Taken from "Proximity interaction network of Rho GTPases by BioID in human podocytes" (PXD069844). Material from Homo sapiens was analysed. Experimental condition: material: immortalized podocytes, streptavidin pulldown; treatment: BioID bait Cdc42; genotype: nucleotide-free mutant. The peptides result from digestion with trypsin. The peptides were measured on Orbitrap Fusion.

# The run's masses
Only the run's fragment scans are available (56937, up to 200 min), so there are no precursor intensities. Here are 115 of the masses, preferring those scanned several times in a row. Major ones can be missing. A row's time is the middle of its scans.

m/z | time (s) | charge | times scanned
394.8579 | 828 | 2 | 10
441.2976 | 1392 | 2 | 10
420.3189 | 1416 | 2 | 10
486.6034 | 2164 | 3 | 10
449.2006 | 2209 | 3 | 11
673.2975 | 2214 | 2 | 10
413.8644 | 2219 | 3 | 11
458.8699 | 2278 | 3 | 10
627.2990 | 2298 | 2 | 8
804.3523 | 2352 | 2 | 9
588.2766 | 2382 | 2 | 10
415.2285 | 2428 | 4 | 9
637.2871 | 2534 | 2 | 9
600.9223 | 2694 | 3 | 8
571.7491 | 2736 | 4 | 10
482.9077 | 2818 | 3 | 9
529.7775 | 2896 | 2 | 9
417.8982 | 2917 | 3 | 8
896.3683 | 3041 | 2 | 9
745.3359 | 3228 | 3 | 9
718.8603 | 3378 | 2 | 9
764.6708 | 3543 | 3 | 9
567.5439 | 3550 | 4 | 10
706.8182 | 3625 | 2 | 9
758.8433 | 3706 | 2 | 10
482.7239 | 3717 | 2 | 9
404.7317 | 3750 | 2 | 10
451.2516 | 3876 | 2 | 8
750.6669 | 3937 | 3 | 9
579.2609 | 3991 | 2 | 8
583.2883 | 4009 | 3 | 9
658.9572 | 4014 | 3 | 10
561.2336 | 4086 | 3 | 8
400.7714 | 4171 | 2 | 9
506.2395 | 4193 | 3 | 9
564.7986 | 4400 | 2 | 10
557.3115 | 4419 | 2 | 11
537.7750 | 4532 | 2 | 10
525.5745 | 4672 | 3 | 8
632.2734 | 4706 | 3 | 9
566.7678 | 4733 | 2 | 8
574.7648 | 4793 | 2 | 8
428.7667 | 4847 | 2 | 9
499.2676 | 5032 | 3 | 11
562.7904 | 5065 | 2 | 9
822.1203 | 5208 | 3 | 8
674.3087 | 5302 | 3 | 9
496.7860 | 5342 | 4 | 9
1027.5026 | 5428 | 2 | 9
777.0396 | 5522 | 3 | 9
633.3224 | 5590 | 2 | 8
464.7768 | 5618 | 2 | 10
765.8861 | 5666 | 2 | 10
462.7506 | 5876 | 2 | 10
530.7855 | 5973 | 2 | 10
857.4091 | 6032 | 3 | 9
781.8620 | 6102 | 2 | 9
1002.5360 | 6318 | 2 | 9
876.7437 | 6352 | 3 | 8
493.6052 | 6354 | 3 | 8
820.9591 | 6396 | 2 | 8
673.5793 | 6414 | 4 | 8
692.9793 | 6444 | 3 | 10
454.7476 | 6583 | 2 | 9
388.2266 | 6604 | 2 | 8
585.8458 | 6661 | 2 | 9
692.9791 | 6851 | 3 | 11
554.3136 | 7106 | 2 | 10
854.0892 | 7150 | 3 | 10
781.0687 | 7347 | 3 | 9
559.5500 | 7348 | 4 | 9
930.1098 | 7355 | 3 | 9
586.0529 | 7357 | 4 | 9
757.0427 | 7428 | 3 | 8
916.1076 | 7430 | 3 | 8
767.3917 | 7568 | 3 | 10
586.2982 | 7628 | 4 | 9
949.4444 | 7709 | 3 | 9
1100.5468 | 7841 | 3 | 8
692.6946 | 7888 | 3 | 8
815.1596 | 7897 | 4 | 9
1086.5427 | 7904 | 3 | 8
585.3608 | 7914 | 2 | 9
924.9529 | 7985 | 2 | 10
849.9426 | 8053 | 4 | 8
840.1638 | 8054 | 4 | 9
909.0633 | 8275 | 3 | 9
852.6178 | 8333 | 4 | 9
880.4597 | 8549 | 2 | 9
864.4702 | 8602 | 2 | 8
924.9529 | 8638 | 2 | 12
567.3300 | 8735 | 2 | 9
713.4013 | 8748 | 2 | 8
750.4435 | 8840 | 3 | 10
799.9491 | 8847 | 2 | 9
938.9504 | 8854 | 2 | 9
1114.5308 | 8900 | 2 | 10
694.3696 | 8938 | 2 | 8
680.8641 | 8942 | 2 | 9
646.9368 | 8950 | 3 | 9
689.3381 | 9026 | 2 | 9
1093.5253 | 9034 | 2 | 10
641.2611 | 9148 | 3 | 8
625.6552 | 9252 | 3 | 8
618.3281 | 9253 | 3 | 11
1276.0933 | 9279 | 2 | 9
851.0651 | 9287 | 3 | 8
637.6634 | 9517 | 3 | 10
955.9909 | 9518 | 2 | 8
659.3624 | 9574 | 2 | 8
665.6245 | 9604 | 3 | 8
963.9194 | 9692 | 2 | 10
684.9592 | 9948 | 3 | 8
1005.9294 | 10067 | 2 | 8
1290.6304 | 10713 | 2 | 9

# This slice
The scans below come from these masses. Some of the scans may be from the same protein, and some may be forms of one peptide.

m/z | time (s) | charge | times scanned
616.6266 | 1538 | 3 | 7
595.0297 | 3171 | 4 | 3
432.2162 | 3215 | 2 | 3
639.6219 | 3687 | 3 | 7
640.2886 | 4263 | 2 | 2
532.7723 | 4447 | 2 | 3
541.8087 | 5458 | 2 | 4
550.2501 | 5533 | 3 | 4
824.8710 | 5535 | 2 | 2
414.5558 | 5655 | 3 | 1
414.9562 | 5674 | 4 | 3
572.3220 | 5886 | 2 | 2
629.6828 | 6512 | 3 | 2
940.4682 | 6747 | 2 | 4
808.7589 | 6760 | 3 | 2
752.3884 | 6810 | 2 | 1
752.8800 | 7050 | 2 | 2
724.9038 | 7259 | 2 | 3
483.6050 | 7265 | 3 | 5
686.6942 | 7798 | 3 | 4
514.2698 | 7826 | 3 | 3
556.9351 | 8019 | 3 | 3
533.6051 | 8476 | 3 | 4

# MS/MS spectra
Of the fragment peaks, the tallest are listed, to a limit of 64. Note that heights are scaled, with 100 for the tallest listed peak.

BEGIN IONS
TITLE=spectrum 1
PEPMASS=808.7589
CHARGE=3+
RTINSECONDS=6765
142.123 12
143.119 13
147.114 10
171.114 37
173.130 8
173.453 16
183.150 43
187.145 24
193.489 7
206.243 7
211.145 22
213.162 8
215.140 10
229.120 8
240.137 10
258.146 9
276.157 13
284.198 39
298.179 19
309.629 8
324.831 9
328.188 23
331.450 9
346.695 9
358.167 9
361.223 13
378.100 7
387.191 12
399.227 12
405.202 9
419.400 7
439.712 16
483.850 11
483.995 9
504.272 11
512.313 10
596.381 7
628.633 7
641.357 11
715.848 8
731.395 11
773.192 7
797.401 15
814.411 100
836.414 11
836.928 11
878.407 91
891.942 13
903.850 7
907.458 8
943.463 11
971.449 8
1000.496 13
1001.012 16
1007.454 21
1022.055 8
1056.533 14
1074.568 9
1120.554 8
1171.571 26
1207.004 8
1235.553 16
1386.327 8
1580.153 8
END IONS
Peak labels: {"147.114": "y1", "276.157": "y2", "405.202": "y3", "504.272": "y4", "731.395": "y6", "1074.568": "y9", "836.414": "y15^2", "1000.496": "y18^2", "215.140": "b2", "512.313": "b5", "258.146": "y2-H2O", "387.191": "y3-H2O", "891.942": "y16-NH3^2", "187.145": "a2", "284.198": "a3", "298.179": "internal PLS", "399.227": "internal TPLS"}
Match: ITPLSLQTQGSSHETLNIVEEK (confidence 90%)
Source protein: Band 4.1-like protein 2 (EPB41L2, O43491)

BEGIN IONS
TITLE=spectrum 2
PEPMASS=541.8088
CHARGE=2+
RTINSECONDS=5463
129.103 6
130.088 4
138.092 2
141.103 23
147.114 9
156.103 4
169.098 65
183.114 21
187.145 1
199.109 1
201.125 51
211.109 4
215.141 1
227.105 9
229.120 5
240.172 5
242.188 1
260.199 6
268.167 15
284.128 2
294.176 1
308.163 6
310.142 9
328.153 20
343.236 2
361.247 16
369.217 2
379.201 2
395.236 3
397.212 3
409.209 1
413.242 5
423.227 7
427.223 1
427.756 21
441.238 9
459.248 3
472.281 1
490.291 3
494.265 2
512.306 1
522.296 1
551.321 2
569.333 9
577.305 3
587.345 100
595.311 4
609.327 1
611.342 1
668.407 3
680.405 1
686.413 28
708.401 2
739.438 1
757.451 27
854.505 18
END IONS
Peak labels: {"147.114": "y1", "260.199": "y2", "361.247": "y3", "490.291": "y4", "587.345": "y5", "294.176": "y5^2", "686.413": "y6", "757.451": "y7", "854.505": "y8", "427.756": "y8^2", "229.120": "b2", "397.212": "b4", "129.103": "y1-H2O", "130.088": "y1-NH3", "242.188": "y2-H2O", "343.236": "y3-H2O", "472.281": "y4-H2O", "569.333": "y5-H2O", "668.407": "y6-H2O", "739.438": "y7-H2O", "211.109": "b2-H2O", "308.163": "b3-H2O", "379.201": "b4-H2O", "201.125": "a2", "369.217": "a4", "141.103": "internal PA-CO", "169.098": "internal PA", "187.145": "internal TL-CO", "199.109": "internal PE-CO", "215.141": "internal TL", "227.105": "internal PE", "268.167": "internal VPA", "310.142": "internal PET-H2O", "328.153": "internal PET", "427.223": "internal VPET", "441.238": "internal PETL", "494.265": "internal PAVPE", "595.311": "internal PAVPET"}
Match: EVPAVPETLK (confidence 99%)
Source protein: Large ribosomal subunit protein uL30 (RPL7, P18124)

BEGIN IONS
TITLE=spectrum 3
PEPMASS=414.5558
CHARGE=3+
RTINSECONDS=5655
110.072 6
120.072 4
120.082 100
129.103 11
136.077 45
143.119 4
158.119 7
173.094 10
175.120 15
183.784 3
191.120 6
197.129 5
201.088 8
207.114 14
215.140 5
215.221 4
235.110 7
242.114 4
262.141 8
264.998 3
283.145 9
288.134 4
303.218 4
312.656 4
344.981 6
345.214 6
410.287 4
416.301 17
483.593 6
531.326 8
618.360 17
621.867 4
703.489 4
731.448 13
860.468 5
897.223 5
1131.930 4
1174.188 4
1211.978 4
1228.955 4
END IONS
Peak labels: {"175.120": "y1", "303.218": "y2", "416.301": "y3", "531.326": "y4", "618.360": "y5", "731.448": "y6", "283.145": "a2", "173.094": "internal AE-CO", "201.088": "internal AE", "207.114": "internal YA-CO", "235.110": "internal YA", "120.082": "immonium F", "136.077": "immonium Y"}
Match: FYAELSDLKR (confidence 99%)
Source protein: EH domain-binding protein 1 (EHBP1, Q8NDI1)

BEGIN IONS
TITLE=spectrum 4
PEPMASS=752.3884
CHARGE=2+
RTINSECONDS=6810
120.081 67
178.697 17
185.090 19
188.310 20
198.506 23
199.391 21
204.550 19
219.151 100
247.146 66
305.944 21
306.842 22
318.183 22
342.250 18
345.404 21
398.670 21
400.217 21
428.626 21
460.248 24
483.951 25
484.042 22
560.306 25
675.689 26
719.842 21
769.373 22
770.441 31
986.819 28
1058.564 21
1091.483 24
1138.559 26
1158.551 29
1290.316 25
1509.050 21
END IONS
Peak labels: {"318.183": "y3", "560.306": "y5", "770.441": "y7", "1158.551": "y11", "247.146": "b2", "219.151": "a2", "120.081": "immonium F"}
Match: FVVDGDTPLIENGK (confidence 90%)
Source protein: Unconventional myosin-Id (MYO1D, O94832)

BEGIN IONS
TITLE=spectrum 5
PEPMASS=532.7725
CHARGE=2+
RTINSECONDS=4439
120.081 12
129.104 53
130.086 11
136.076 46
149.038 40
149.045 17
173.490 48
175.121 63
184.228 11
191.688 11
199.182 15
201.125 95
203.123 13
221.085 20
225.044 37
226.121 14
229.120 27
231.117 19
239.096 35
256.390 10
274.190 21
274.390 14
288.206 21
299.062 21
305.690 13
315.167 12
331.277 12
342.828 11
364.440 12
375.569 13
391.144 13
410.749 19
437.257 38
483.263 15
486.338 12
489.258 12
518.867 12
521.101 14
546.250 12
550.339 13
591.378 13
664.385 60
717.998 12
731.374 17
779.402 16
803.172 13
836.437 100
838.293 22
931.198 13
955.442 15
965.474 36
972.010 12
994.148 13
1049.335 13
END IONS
Peak labels: {"175.121": "y1", "274.190": "y2", "437.257": "y3", "550.339": "y4", "664.385": "y5", "779.402": "y6", "836.437": "y7", "965.474": "y8", "229.120": "b2", "201.125": "a2", "136.076": "immonium Y"}
Match: VEGDNIYVR (confidence 99%)
Source protein: Band 4.1-like protein 2 (EPB41L2, O43491)

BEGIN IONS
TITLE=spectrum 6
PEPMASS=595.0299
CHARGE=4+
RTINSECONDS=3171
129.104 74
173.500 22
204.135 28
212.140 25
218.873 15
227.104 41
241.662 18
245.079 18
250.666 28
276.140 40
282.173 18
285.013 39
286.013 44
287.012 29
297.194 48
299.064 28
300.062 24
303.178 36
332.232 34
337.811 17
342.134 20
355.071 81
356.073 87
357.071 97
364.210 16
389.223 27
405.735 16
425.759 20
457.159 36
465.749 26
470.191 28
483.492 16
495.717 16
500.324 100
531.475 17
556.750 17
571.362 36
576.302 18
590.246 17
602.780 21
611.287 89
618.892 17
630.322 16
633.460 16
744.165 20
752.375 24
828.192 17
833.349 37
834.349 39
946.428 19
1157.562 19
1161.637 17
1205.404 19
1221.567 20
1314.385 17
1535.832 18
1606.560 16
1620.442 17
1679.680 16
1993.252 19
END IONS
Peak labels: {"204.135": "y2", "332.232": "y3", "500.324": "y5", "250.666": "y5^2", "571.362": "y6", "946.428": "y18^2", "276.140": "b2", "389.223": "b3", "752.375": "b6", "1221.567": "b11", "611.287": "b11^2", "129.104": "y1-H2O", "212.140": "b2-CH4SO", "1157.562": "b11-CH4SO", "602.780": "b11-NH3^2", "297.194": "internal PAK", "342.134": "internal PED", "457.159": "internal PEDD", "470.191": "internal PEGGE"}
Match: M[Oxidation]KLPEHPEGGEPEDDEAPAKGK (confidence 90%)
Source protein: Cell growth-regulating nucleolar protein (LYAR, Q9NX58)

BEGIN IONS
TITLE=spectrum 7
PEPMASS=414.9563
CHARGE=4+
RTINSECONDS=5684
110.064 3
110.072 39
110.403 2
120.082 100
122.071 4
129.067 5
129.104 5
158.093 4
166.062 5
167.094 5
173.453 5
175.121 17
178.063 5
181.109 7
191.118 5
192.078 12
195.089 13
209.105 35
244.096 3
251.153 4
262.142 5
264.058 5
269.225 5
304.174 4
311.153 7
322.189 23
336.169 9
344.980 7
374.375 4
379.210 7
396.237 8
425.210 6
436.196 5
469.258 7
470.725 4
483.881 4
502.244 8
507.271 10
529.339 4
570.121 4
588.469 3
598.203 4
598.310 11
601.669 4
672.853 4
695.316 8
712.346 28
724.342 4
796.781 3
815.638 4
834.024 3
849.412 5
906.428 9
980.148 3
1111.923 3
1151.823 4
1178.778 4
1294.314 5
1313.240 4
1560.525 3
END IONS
Peak labels: {"175.121": "y1", "469.258": "y3", "598.310": "y4", "712.346": "y5", "849.412": "y6", "425.210": "y6^2", "906.428": "y7", "502.244": "y8^2", "209.105": "b2", "322.189": "b3", "379.210": "b4", "507.271": "b5", "158.093": "y1-NH3", "695.316": "y5-NH3", "181.109": "a2", "167.094": "internal GH-CO", "195.089": "internal GH", "244.096": "internal NE", "251.153": "internal HL", "110.072": "immonium H", "120.082": "immonium F"}
Match: AHLGQFPGHNEFFR (confidence 99%)
Source protein: Cdc42 effector protein 3 (CDC42EP3, Q9UKI2)

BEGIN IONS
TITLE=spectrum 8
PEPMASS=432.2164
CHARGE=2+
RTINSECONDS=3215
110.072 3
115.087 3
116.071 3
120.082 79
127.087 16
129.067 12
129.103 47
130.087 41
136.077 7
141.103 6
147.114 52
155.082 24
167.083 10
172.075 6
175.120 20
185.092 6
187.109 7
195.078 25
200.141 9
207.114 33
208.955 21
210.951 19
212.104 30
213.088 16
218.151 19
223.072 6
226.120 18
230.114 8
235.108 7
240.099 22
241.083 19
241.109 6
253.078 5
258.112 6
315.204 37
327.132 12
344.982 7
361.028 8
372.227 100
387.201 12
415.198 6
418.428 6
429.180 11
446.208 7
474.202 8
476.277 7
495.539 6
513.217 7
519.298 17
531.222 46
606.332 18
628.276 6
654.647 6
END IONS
Peak labels: {"147.114": "y1", "218.151": "y2", "315.204": "y3", "372.227": "y4", "519.298": "y5", "606.332": "y6", "258.112": "b2", "129.103": "y1-H2O", "130.087": "y1-NH3", "200.141": "y2-H2O", "240.099": "b2-H2O", "241.083": "b2-NH3", "327.132": "b3-H2O", "474.202": "b4-H2O", "531.222": "b5-H2O", "628.276": "b6-H2O", "230.114": "a2", "127.087": "internal GP-CO", "155.082": "internal GP", "207.114": "internal SF-CO", "226.120": "internal GPA", "235.108": "internal SF", "120.082": "immonium F"}
Match: QESFGPAK (confidence 99%)
Source protein: Cdc42 effector protein 3 (CDC42EP3, Q9UKI2)

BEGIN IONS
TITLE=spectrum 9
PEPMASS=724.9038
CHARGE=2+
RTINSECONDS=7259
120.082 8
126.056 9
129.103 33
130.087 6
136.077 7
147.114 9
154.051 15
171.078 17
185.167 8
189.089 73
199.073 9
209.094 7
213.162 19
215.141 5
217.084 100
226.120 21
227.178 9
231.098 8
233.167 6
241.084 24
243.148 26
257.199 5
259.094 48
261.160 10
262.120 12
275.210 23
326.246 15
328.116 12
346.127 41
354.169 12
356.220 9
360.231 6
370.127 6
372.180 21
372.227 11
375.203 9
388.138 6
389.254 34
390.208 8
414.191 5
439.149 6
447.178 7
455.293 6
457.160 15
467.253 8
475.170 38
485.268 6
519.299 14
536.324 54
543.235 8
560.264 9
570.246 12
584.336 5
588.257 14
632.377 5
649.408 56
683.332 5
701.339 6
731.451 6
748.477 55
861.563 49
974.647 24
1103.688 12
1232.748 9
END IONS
Peak labels: {"147.114": "y1", "275.210": "y2", "389.254": "y3", "536.324": "y4", "649.408": "y5", "748.477": "y6", "861.563": "y7", "974.647": "y8", "1103.688": "y9", "217.084": "b2", "346.127": "b3", "475.170": "b4", "588.257": "b5", "701.339": "b6", "129.103": "y1-H2O", "130.087": "y1-NH3", "257.199": "y2-H2O", "372.227": "y3-NH3", "519.299": "y4-NH3", "632.377": "y5-NH3", "731.451": "y6-NH3", "199.073": "b2-H2O", "328.116": "b3-H2O", "457.160": "b4-H2O", "570.246": "b5-H2O", "683.332": "b6-H2O", "189.089": "a2", "447.178": "a4", "560.264": "a5", "185.167": "internal LV-CO", "213.162": "internal LV", "227.178": "internal LL", "231.098": "internal EE-CO", "233.167": "internal IF-CO", "241.084": "internal EE-H2O", "243.148": "internal NK", "259.094": "internal EE", "261.160": "internal IF", "262.120": "internal FN", "326.246": "internal LLV", "354.169": "internal EEL-H2O", "356.220": "internal ELL", "360.231": "internal VIF", "370.127": "internal EEE-H2O", "372.180": "internal EEL", "375.203": "internal IFN", "388.138": "internal EEE", "455.293": "internal ELLV", "485.268": "internal EELL", "120.082": "immonium F"}
Match: SEEELLVIFNKK (confidence 99%)
Source protein: Cell growth-regulating nucleolar protein (LYAR, Q9NX58)

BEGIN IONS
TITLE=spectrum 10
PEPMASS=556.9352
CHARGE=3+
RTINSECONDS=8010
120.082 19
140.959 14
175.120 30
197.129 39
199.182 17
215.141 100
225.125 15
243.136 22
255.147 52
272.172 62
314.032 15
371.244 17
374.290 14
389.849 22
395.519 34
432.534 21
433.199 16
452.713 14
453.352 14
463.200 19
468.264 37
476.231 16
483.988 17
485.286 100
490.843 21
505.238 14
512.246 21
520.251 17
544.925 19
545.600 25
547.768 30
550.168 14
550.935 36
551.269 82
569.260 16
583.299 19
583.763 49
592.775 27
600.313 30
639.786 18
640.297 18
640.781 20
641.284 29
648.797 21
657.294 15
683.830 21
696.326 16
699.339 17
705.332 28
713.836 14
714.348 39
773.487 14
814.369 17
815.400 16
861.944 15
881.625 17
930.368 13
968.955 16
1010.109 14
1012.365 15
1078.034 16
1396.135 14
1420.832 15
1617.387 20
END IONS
Peak labels: {"175.120": "y1", "272.172": "y2", "371.244": "y3", "485.286": "y4", "592.775": "y10^2", "657.294": "y11^2", "713.836": "y12^2", "476.231": "y12^3", "243.136": "b2", "255.147": "y2-NH3", "468.264": "y4-NH3", "463.200": "y8-H2O^2", "583.763": "y10-H2O^2", "705.332": "y12-NH3^2", "225.125": "b2-H2O", "215.141": "a2", "550.935": "parent-H2O^3", "551.269": "parent-NH3^3", "197.129": "internal VP", "120.082": "immonium F"}
Match: ELLEQISAFDNVPR + a calcium ion in place of two protons (+37.947 Da) (site open) (confidence 90%)
Source protein: Cell growth-regulating nucleolar protein (LYAR, Q9NX58)

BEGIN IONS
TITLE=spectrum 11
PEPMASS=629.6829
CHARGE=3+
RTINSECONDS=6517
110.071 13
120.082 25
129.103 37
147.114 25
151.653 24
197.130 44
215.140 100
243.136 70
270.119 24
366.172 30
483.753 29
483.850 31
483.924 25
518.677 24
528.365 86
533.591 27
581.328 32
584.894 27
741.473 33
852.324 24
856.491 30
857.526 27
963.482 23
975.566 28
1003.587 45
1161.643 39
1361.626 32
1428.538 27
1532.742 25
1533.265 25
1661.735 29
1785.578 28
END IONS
Peak labels: {"147.114": "y1", "528.365": "y4", "741.473": "y6", "856.491": "y7", "1003.587": "y8", "1161.643": "y10", "581.328": "y10^2", "243.136": "b2", "129.103": "y1-H2O", "215.140": "a2", "197.130": "internal VP", "120.082": "immonium F"}
Match: ELLEQISAFDNVPRKK (confidence 90%)
Source protein: Cell growth-regulating nucleolar protein (LYAR, Q9NX58)

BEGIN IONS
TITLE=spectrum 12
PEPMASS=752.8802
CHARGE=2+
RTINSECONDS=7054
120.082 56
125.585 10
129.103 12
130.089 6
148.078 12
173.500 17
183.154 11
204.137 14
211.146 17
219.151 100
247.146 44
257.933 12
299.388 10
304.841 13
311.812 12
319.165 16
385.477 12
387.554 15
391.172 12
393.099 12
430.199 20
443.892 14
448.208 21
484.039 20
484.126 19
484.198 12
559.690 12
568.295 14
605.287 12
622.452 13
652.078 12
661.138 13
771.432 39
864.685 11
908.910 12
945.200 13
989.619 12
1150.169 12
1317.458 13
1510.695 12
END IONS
Compared with scan 4, this peptide measures about 0.98 Da heavier. Recurring here: scan 4's b2. Moved by the same mass: that scan's y3 to 319.165, y7 to 771.432.
Peak labels: {"204.137": "y2", "319.165": "y3", "448.208": "y4", "771.432": "y7", "247.146": "b2", "129.103": "y1-H2O", "130.089": "y1-NH3", "430.199": "y4-H2O", "219.151": "a2", "211.146": "internal PL", "120.082": "immonium F"}
Match: FVVDGDTPLIEN[Deamidated]GK (confidence 90%)
Source protein: Unconventional myosin-Id (MYO1D, O94832)

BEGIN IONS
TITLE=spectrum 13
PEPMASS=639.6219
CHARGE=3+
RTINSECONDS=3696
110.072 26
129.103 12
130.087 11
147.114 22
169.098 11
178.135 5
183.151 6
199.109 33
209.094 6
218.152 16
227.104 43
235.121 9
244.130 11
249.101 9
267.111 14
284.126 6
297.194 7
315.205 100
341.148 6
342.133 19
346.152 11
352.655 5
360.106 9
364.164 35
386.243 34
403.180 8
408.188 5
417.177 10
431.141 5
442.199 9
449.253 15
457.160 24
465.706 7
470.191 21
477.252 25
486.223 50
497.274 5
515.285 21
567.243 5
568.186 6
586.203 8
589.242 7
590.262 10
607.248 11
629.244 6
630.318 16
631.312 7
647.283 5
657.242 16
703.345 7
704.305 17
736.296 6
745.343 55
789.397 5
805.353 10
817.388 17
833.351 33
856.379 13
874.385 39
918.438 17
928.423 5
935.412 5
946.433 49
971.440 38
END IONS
Peak labels: {"147.114": "y1", "218.152": "y2", "315.205": "y3", "386.243": "y4", "515.285": "y5", "630.318": "y6", "745.343": "y7", "874.385": "y8", "971.440": "y9", "486.223": "y9^2", "477.252": "b4", "703.345": "b6", "817.388": "b8", "946.433": "b9", "129.103": "y1-H2O", "130.087": "y1-NH3", "297.194": "y3-H2O", "497.274": "y5-H2O", "856.379": "y8-H2O", "928.423": "b9-H2O", "183.151": "a2", "449.253": "a4", "789.397": "a8", "918.438": "a9", "169.098": "internal AP", "199.109": "internal PE-CO", "209.094": "internal PE-H2O", "227.104": "internal PE", "235.121": "internal HP", "249.101": "internal EH-H2O", "267.111": "internal EH", "284.126": "internal PEG", "341.148": "internal PEGG", "342.133": "internal PED", "346.152": "internal PEH-H2O", "360.106": "internal EDD", "364.164": "internal PEH", "431.141": "internal DDEA", "457.160": "internal PEDD", "470.191": "internal PEGGE", "567.243": "internal PEGGEP", "586.203": "internal PEDDE", "590.262": "internal PEHPE", "647.283": "internal PEHPEG", "657.242": "internal PEDDEA", "110.072": "immonium H"}
Match: LPEHPEGGEPEDDEAPAK (confidence 99%)
Source protein: Cell growth-regulating nucleolar protein (LYAR, Q9NX58)

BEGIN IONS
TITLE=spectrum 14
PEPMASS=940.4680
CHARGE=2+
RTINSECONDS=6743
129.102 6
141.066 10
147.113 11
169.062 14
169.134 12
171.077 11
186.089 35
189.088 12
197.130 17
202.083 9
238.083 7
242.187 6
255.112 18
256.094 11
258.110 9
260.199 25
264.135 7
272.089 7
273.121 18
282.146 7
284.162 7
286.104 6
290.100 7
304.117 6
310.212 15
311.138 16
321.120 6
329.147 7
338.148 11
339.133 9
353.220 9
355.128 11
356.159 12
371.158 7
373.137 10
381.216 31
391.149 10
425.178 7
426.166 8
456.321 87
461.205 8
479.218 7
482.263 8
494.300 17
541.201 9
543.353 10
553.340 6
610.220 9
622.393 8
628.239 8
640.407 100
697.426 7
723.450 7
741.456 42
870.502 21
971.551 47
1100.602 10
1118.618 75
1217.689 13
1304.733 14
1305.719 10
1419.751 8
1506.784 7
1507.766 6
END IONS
Peak labels: {"147.113": "y1", "260.199": "y2", "456.321": "y4", "543.353": "y5", "640.407": "y6", "741.456": "y7", "870.502": "y8", "971.551": "y9", "1118.618": "y10", "1217.689": "y11", "1304.733": "y12", "1419.751": "y13", "1506.784": "y14", "186.089": "b2", "273.121": "b3", "461.205": "b5", "129.102": "y1-H2O", "242.187": "y2-H2O", "622.393": "y6-H2O", "723.450": "y7-H2O", "1100.602": "y10-H2O", "169.062": "b2-NH3", "255.112": "b3-H2O", "256.094": "b3-NH3", "356.159": "b4-H2O", "169.134": "internal PV-CO", "171.077": "internal ST-H2O", "189.088": "internal ST", "197.130": "internal PV", "202.083": "internal NS", "264.135": "internal PSP-H2O", "272.089": "internal SDS-H2O", "282.146": "internal PSP", "284.162": "internal SPV", "286.104": "internal TSD-H2O", "290.100": "internal SDS", "304.117": "internal TSD", "310.212": "internal PVL", "381.216": "internal PSPV", "391.149": "internal STSD", "479.218": "internal FTET", "494.300": "internal PSPVL"}
Match: ANSTSDSVFTETPSPVLK (confidence 99%)
Source protein: Cdc42 effector protein 3 (CDC42EP3, Q9UKI2)

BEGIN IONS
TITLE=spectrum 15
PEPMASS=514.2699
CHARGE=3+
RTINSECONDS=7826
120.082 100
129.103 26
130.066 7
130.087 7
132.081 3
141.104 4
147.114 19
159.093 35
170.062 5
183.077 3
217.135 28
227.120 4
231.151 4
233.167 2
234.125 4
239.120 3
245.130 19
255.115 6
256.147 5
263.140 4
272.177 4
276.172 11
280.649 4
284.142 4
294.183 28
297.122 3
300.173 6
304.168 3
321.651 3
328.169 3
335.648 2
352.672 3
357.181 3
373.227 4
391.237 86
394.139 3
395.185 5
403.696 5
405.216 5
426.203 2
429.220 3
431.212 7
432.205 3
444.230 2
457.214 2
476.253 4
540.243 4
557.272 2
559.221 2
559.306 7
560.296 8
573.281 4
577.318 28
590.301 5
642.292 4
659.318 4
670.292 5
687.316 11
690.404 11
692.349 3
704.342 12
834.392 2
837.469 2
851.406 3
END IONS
Peak labels: {"147.114": "y1", "294.183": "y2", "391.237": "y3", "577.318": "y4", "690.404": "y5", "837.469": "y6", "276.172": "b2", "405.216": "b3", "476.253": "b4", "590.301": "b5", "704.342": "b6", "352.672": "b6^2", "851.406": "b7", "426.203": "b7^2", "129.103": "y1-H2O", "130.087": "y1-NH3", "373.227": "y3-H2O", "559.306": "y4-H2O", "560.296": "y4-NH3", "280.649": "y4-NH3^2", "687.316": "b6-NH3", "834.392": "b7-NH3", "217.135": "internal PF-CO", "245.130": "internal PF", "256.147": "internal WP-CO", "272.177": "internal LW-CO", "284.142": "internal WP", "300.173": "internal LW", "431.212": "internal WPF", "120.082": "immonium F", "159.093": "immonium W"}
Match: FKEANNFLWPFK (confidence 99%)
Source protein: Large ribosomal subunit protein uL30 (RPL7, P18124)

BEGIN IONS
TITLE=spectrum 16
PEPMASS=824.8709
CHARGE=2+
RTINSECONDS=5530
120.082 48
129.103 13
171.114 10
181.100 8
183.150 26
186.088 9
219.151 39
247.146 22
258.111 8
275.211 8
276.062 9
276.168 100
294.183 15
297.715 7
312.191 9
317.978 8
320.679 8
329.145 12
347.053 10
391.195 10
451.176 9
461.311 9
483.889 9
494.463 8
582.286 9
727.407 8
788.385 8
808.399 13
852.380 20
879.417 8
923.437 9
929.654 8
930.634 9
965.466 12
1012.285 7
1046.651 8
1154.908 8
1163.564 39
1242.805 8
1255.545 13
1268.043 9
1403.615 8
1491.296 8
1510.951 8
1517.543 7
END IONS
Peak labels: {"275.211": "y2", "461.311": "y4", "808.399": "y7", "879.417": "y8", "1255.545": "y11", "247.146": "b2", "129.103": "y1-H2O", "219.151": "a2", "120.082": "immonium F"}
Match: VFFTC[Carboxymethyl]NAC[Carboxymethyl]GESVKK (confidence 90%)
Source protein: Cell growth-regulating nucleolar protein (LYAR, Q9NX58)

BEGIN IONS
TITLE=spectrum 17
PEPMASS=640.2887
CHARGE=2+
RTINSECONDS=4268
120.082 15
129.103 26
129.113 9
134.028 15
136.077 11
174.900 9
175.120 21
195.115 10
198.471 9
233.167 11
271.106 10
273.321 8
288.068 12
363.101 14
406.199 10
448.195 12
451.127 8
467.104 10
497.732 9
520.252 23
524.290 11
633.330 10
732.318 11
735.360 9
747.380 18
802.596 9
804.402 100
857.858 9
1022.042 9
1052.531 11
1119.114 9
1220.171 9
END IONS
Peak labels: {"175.120": "y1", "520.252": "y6", "633.330": "y7", "747.380": "y9", "804.402": "y10", "363.101": "b4", "288.068": "b3-H2O", "129.113": "immonium R"}
Match: GSC[Carboxymethyl]GIGGGIGGGSSR (confidence 99%)
Source protein: Keratin, type I cytoskeletal 14 (KRT14, P02533) (or a close relative), a common contaminant

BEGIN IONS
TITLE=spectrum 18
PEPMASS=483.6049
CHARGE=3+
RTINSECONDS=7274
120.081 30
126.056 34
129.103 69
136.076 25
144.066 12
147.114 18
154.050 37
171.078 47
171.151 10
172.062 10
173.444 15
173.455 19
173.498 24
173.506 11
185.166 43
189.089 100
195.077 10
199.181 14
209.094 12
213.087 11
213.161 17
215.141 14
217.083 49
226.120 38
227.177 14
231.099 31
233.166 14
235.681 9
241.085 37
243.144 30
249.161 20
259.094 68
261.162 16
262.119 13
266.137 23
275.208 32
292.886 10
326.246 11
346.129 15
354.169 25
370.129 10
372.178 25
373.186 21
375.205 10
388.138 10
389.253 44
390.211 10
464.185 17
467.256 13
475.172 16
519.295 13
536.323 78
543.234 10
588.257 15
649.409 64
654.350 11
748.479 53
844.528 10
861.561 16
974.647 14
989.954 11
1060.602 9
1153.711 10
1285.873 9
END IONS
The same neutral mass as scan 9, at another charge and at about the same time. Shared peaks include that scan's y1, y2, y3, y4, y5, y6, y7 and y8.
Peak labels: {"147.114": "y1", "275.208": "y2", "389.253": "y3", "536.323": "y4", "649.409": "y5", "748.479": "y6", "861.561": "y7", "974.647": "y8", "217.083": "b2", "346.129": "b3", "475.172": "b4", "588.257": "b5", "129.103": "y1-H2O", "519.295": "y4-NH3", "844.528": "y7-NH3", "189.089": "a2", "326.246": "internal LLV", "354.169": "internal EEL-H2O", "370.129": "internal EEE-H2O", "372.178": "internal EEL", "375.205": "internal IFN", "388.138": "internal EEE", "120.081": "immonium F"}
Match: SEEELLVIFNKK (confidence 99%)
Source protein: Cell growth-regulating nucleolar protein (LYAR, Q9NX58)

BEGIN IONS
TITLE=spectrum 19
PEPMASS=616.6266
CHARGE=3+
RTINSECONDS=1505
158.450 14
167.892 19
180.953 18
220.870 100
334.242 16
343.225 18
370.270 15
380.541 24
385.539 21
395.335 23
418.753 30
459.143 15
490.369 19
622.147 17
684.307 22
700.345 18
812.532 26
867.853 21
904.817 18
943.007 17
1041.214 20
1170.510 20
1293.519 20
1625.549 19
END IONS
Peak labels: -
Match: not identified

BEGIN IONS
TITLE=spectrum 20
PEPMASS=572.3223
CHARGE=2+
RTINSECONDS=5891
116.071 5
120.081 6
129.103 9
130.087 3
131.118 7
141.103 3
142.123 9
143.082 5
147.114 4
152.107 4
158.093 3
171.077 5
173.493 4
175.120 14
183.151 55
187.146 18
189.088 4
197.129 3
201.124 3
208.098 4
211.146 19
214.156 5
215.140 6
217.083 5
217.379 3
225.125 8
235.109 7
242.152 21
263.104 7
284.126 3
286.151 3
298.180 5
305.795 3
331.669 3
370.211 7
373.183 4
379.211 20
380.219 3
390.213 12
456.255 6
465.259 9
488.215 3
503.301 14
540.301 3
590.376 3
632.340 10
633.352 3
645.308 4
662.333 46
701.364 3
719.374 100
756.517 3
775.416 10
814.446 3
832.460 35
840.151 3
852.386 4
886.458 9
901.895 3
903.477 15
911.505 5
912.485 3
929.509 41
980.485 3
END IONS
Peak labels: {"175.120": "y1", "390.213": "y3", "503.301": "y4", "632.340": "y5", "719.374": "y6", "832.460": "y7", "929.509": "y8", "465.259": "y8^2", "215.140": "b2", "158.093": "y1-NH3", "286.151": "y2-NH3", "373.183": "y3-NH3", "701.364": "y6-H2O", "814.446": "y7-H2O", "911.505": "y8-H2O", "912.485": "y8-NH3", "456.255": "y8-H2O^2", "197.129": "b2-H2O", "187.146": "a2", "183.151": "internal PL-CO", "189.088": "internal SE-CO", "201.124": "internal LS", "211.146": "internal PL", "217.083": "internal SE", "298.180": "internal PLS"}
Match: LTPLSEISQR (confidence 99%)
Source protein: Dedicator of cytokinesis protein 9 (DOCK9, Q9BZ29)

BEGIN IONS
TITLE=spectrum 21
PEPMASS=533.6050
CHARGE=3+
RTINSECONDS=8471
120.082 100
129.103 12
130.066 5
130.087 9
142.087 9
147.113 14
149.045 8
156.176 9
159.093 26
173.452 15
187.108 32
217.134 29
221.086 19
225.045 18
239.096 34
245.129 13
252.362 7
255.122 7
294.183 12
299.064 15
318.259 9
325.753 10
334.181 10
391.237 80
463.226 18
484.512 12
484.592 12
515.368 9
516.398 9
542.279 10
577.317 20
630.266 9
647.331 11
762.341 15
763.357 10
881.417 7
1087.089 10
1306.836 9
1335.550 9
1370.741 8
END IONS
Compared with scan 15, the neutral mass is about 58.01 Da heavier. Shared peaks include scan 15's y1, y2, y3 and y4. Moved by the same mass: that scan's b2 to 334.181, b3 to 463.226, b6 to 762.341.
Peak labels: {"147.113": "y1", "294.183": "y2", "391.237": "y3", "577.317": "y4", "334.181": "b2", "463.226": "b3", "762.341": "b6", "129.103": "y1-H2O", "130.087": "y1-NH3", "217.134": "internal PF-CO", "245.129": "internal PF", "120.082": "immonium F", "159.093": "immonium W"}
Match: FK[Carboxymethyl]EANNFLWPFK (confidence 75%)
Source protein: Large ribosomal subunit protein uL30 (RPL7, P18124), if the peptide is right

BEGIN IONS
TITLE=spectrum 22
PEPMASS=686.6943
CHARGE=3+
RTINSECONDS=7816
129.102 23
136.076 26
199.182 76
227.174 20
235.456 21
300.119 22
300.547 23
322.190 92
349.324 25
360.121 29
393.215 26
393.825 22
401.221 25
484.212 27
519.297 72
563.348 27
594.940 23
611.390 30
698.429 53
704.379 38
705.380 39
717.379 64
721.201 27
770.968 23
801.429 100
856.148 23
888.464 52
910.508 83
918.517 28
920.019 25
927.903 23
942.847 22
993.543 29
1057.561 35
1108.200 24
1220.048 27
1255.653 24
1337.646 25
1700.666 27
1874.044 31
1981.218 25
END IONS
Peak labels: {"322.190": "y2", "704.379": "y6", "801.429": "y7", "401.221": "y7^2", "888.464": "y8", "611.390": "b5", "698.429": "b6", "910.508": "b8", "993.543": "b9-CH4SO", "717.379": "b13-H2O^2", "300.119": "internal SPD"}
Match: LRDILSPDM[Oxidation]ISPPLGDFR (confidence 90%)
Source protein: Cdc42 effector protein 3 (CDC42EP3, Q9UKI2)

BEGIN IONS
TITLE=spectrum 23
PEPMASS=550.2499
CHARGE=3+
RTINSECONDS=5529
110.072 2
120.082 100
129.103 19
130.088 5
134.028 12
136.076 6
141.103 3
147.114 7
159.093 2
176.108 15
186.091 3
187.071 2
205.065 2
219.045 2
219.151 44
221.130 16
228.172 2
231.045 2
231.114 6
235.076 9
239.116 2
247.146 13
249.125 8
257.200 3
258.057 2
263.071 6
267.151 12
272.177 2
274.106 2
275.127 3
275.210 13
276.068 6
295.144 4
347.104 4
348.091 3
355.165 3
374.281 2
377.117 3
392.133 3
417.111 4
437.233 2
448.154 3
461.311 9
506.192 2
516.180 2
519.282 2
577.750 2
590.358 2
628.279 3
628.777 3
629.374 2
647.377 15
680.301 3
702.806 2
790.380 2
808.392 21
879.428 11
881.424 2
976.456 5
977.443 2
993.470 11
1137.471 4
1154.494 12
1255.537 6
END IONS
The same neutral mass as scan 16, in a different charge state and at about the same time. Shared peaks include that scan's b2, y2, y4, y7, y8 and y11.
Peak labels: {"147.114": "y1", "275.210": "y2", "374.281": "y3", "461.311": "y4", "590.358": "y5", "647.377": "y6", "808.392": "y7", "879.428": "y8", "993.470": "y9", "1154.494": "y10", "577.750": "y10^2", "1255.537": "y11", "628.279": "y11^2", "247.146": "b2", "129.103": "y1-H2O", "130.088": "y1-NH3", "257.200": "y2-H2O", "629.374": "y6-H2O", "790.380": "y7-H2O", "976.456": "y9-NH3", "1137.471": "y10-NH3", "219.151": "a2", "186.091": "internal NA", "187.071": "internal GE", "219.045": "internal C[Carboxymethyl]G", "221.130": "internal FT-CO", "228.172": "internal VK", "231.114": "internal FT-H2O", "235.076": "internal TC[Carboxymethyl]-CO", "249.125": "internal FT", "263.071": "internal TC[Carboxymethyl]", "267.151": "internal FF-CO", "274.106": "internal GES", "276.068": "internal C[Carboxymethyl]N", "295.144": "internal FF", "347.104": "internal C[Carboxymethyl]NA", "348.091": "internal C[Carboxymethyl]GE", "377.117": "internal TC[Carboxymethyl]N", "448.154": "internal TC[Carboxymethyl]NA", "120.082": "immonium F", "628.777": "y11^2 13C"}
Match: VFFTC[Carboxymethyl]NAC[Carboxymethyl]GESVKK (confidence 99%)
Source protein: Cell growth-regulating nucleolar protein (LYAR, Q9NX58)

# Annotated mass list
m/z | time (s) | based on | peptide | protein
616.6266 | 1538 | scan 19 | unknown | -
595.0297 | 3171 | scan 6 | M[Oxidation]KLPEHPEGGEPEDDEAPAKGK | LYAR
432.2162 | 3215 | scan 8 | QESFGPAK | CDC42EP3
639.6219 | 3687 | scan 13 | LPEHPEGGEPEDDEAPAK | LYAR
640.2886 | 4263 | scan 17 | GSC[Carboxymethyl]GIGGGIGGGSSR | KRT14 (or a close relative), a contaminant
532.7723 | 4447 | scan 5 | VEGDNIYVR | EPB41L2
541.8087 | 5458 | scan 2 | EVPAVPETLK | RPL7
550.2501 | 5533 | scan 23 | VFFTC[Carboxymethyl]NAC[Carboxymethyl]GESVKK | LYAR
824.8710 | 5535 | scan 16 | VFFTC[Carboxymethyl]NAC[Carboxymethyl]GESVKK | LYAR
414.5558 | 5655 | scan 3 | FYAELSDLKR | EHBP1
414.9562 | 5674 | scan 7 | AHLGQFPGHNEFFR | CDC42EP3
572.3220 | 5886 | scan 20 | LTPLSEISQR | DOCK9
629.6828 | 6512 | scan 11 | ELLEQISAFDNVPRKK | LYAR
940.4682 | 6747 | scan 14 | ANSTSDSVFTETPSPVLK | CDC42EP3
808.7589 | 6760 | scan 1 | ITPLSLQTQGSSHETLNIVEEK | EPB41L2
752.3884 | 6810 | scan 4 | FVVDGDTPLIENGK | MYO1D
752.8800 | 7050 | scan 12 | FVVDGDTPLIEN[Deamidated]GK | MYO1D
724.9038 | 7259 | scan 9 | SEEELLVIFNKK | LYAR
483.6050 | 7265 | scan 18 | SEEELLVIFNKK | LYAR
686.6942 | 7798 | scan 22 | LRDILSPDM[Oxidation]ISPPLGDFR | CDC42EP3
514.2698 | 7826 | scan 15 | FKEANNFLWPFK | RPL7
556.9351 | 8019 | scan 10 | ELLEQISAFDNVPR plus a calcium ion in place of two protons (+37.947 Da), site not determined | LYAR
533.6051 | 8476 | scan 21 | FK[Carboxymethyl]EANNFLWPFK (uncertain) | RPL7, if the peptide is right

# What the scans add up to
- Scans 1 and 5: 2 peptides of Band 4.1-like protein 2 (EPB41L2, O43491). These scans cover residues 617-625 and 672-693 of its 1005 residues.
- Scans 2 and 15: 2 peptides of Large ribosomal subunit protein uL30 (RPL7, P18124). These scans cover residues 10-19 and 201-212 of its 248 residues. Scan 21 may belong here too.
- Scans 6, 9, 10, 11, 13, 16, 18 and 23: 6 peptides of Cell growth-regulating nucleolar protein (LYAR, Q9NX58). These scans cover residues 2-15, 96-111, 287-308 and 350-361 of its 379 residues.
- Scans 7, 8, 14 and 22: 4 peptides of Cdc42 effector protein 3 (CDC42EP3, Q9UKI2). These scans cover residues 22-39, 73-104 and 132-139 of its 254 residues.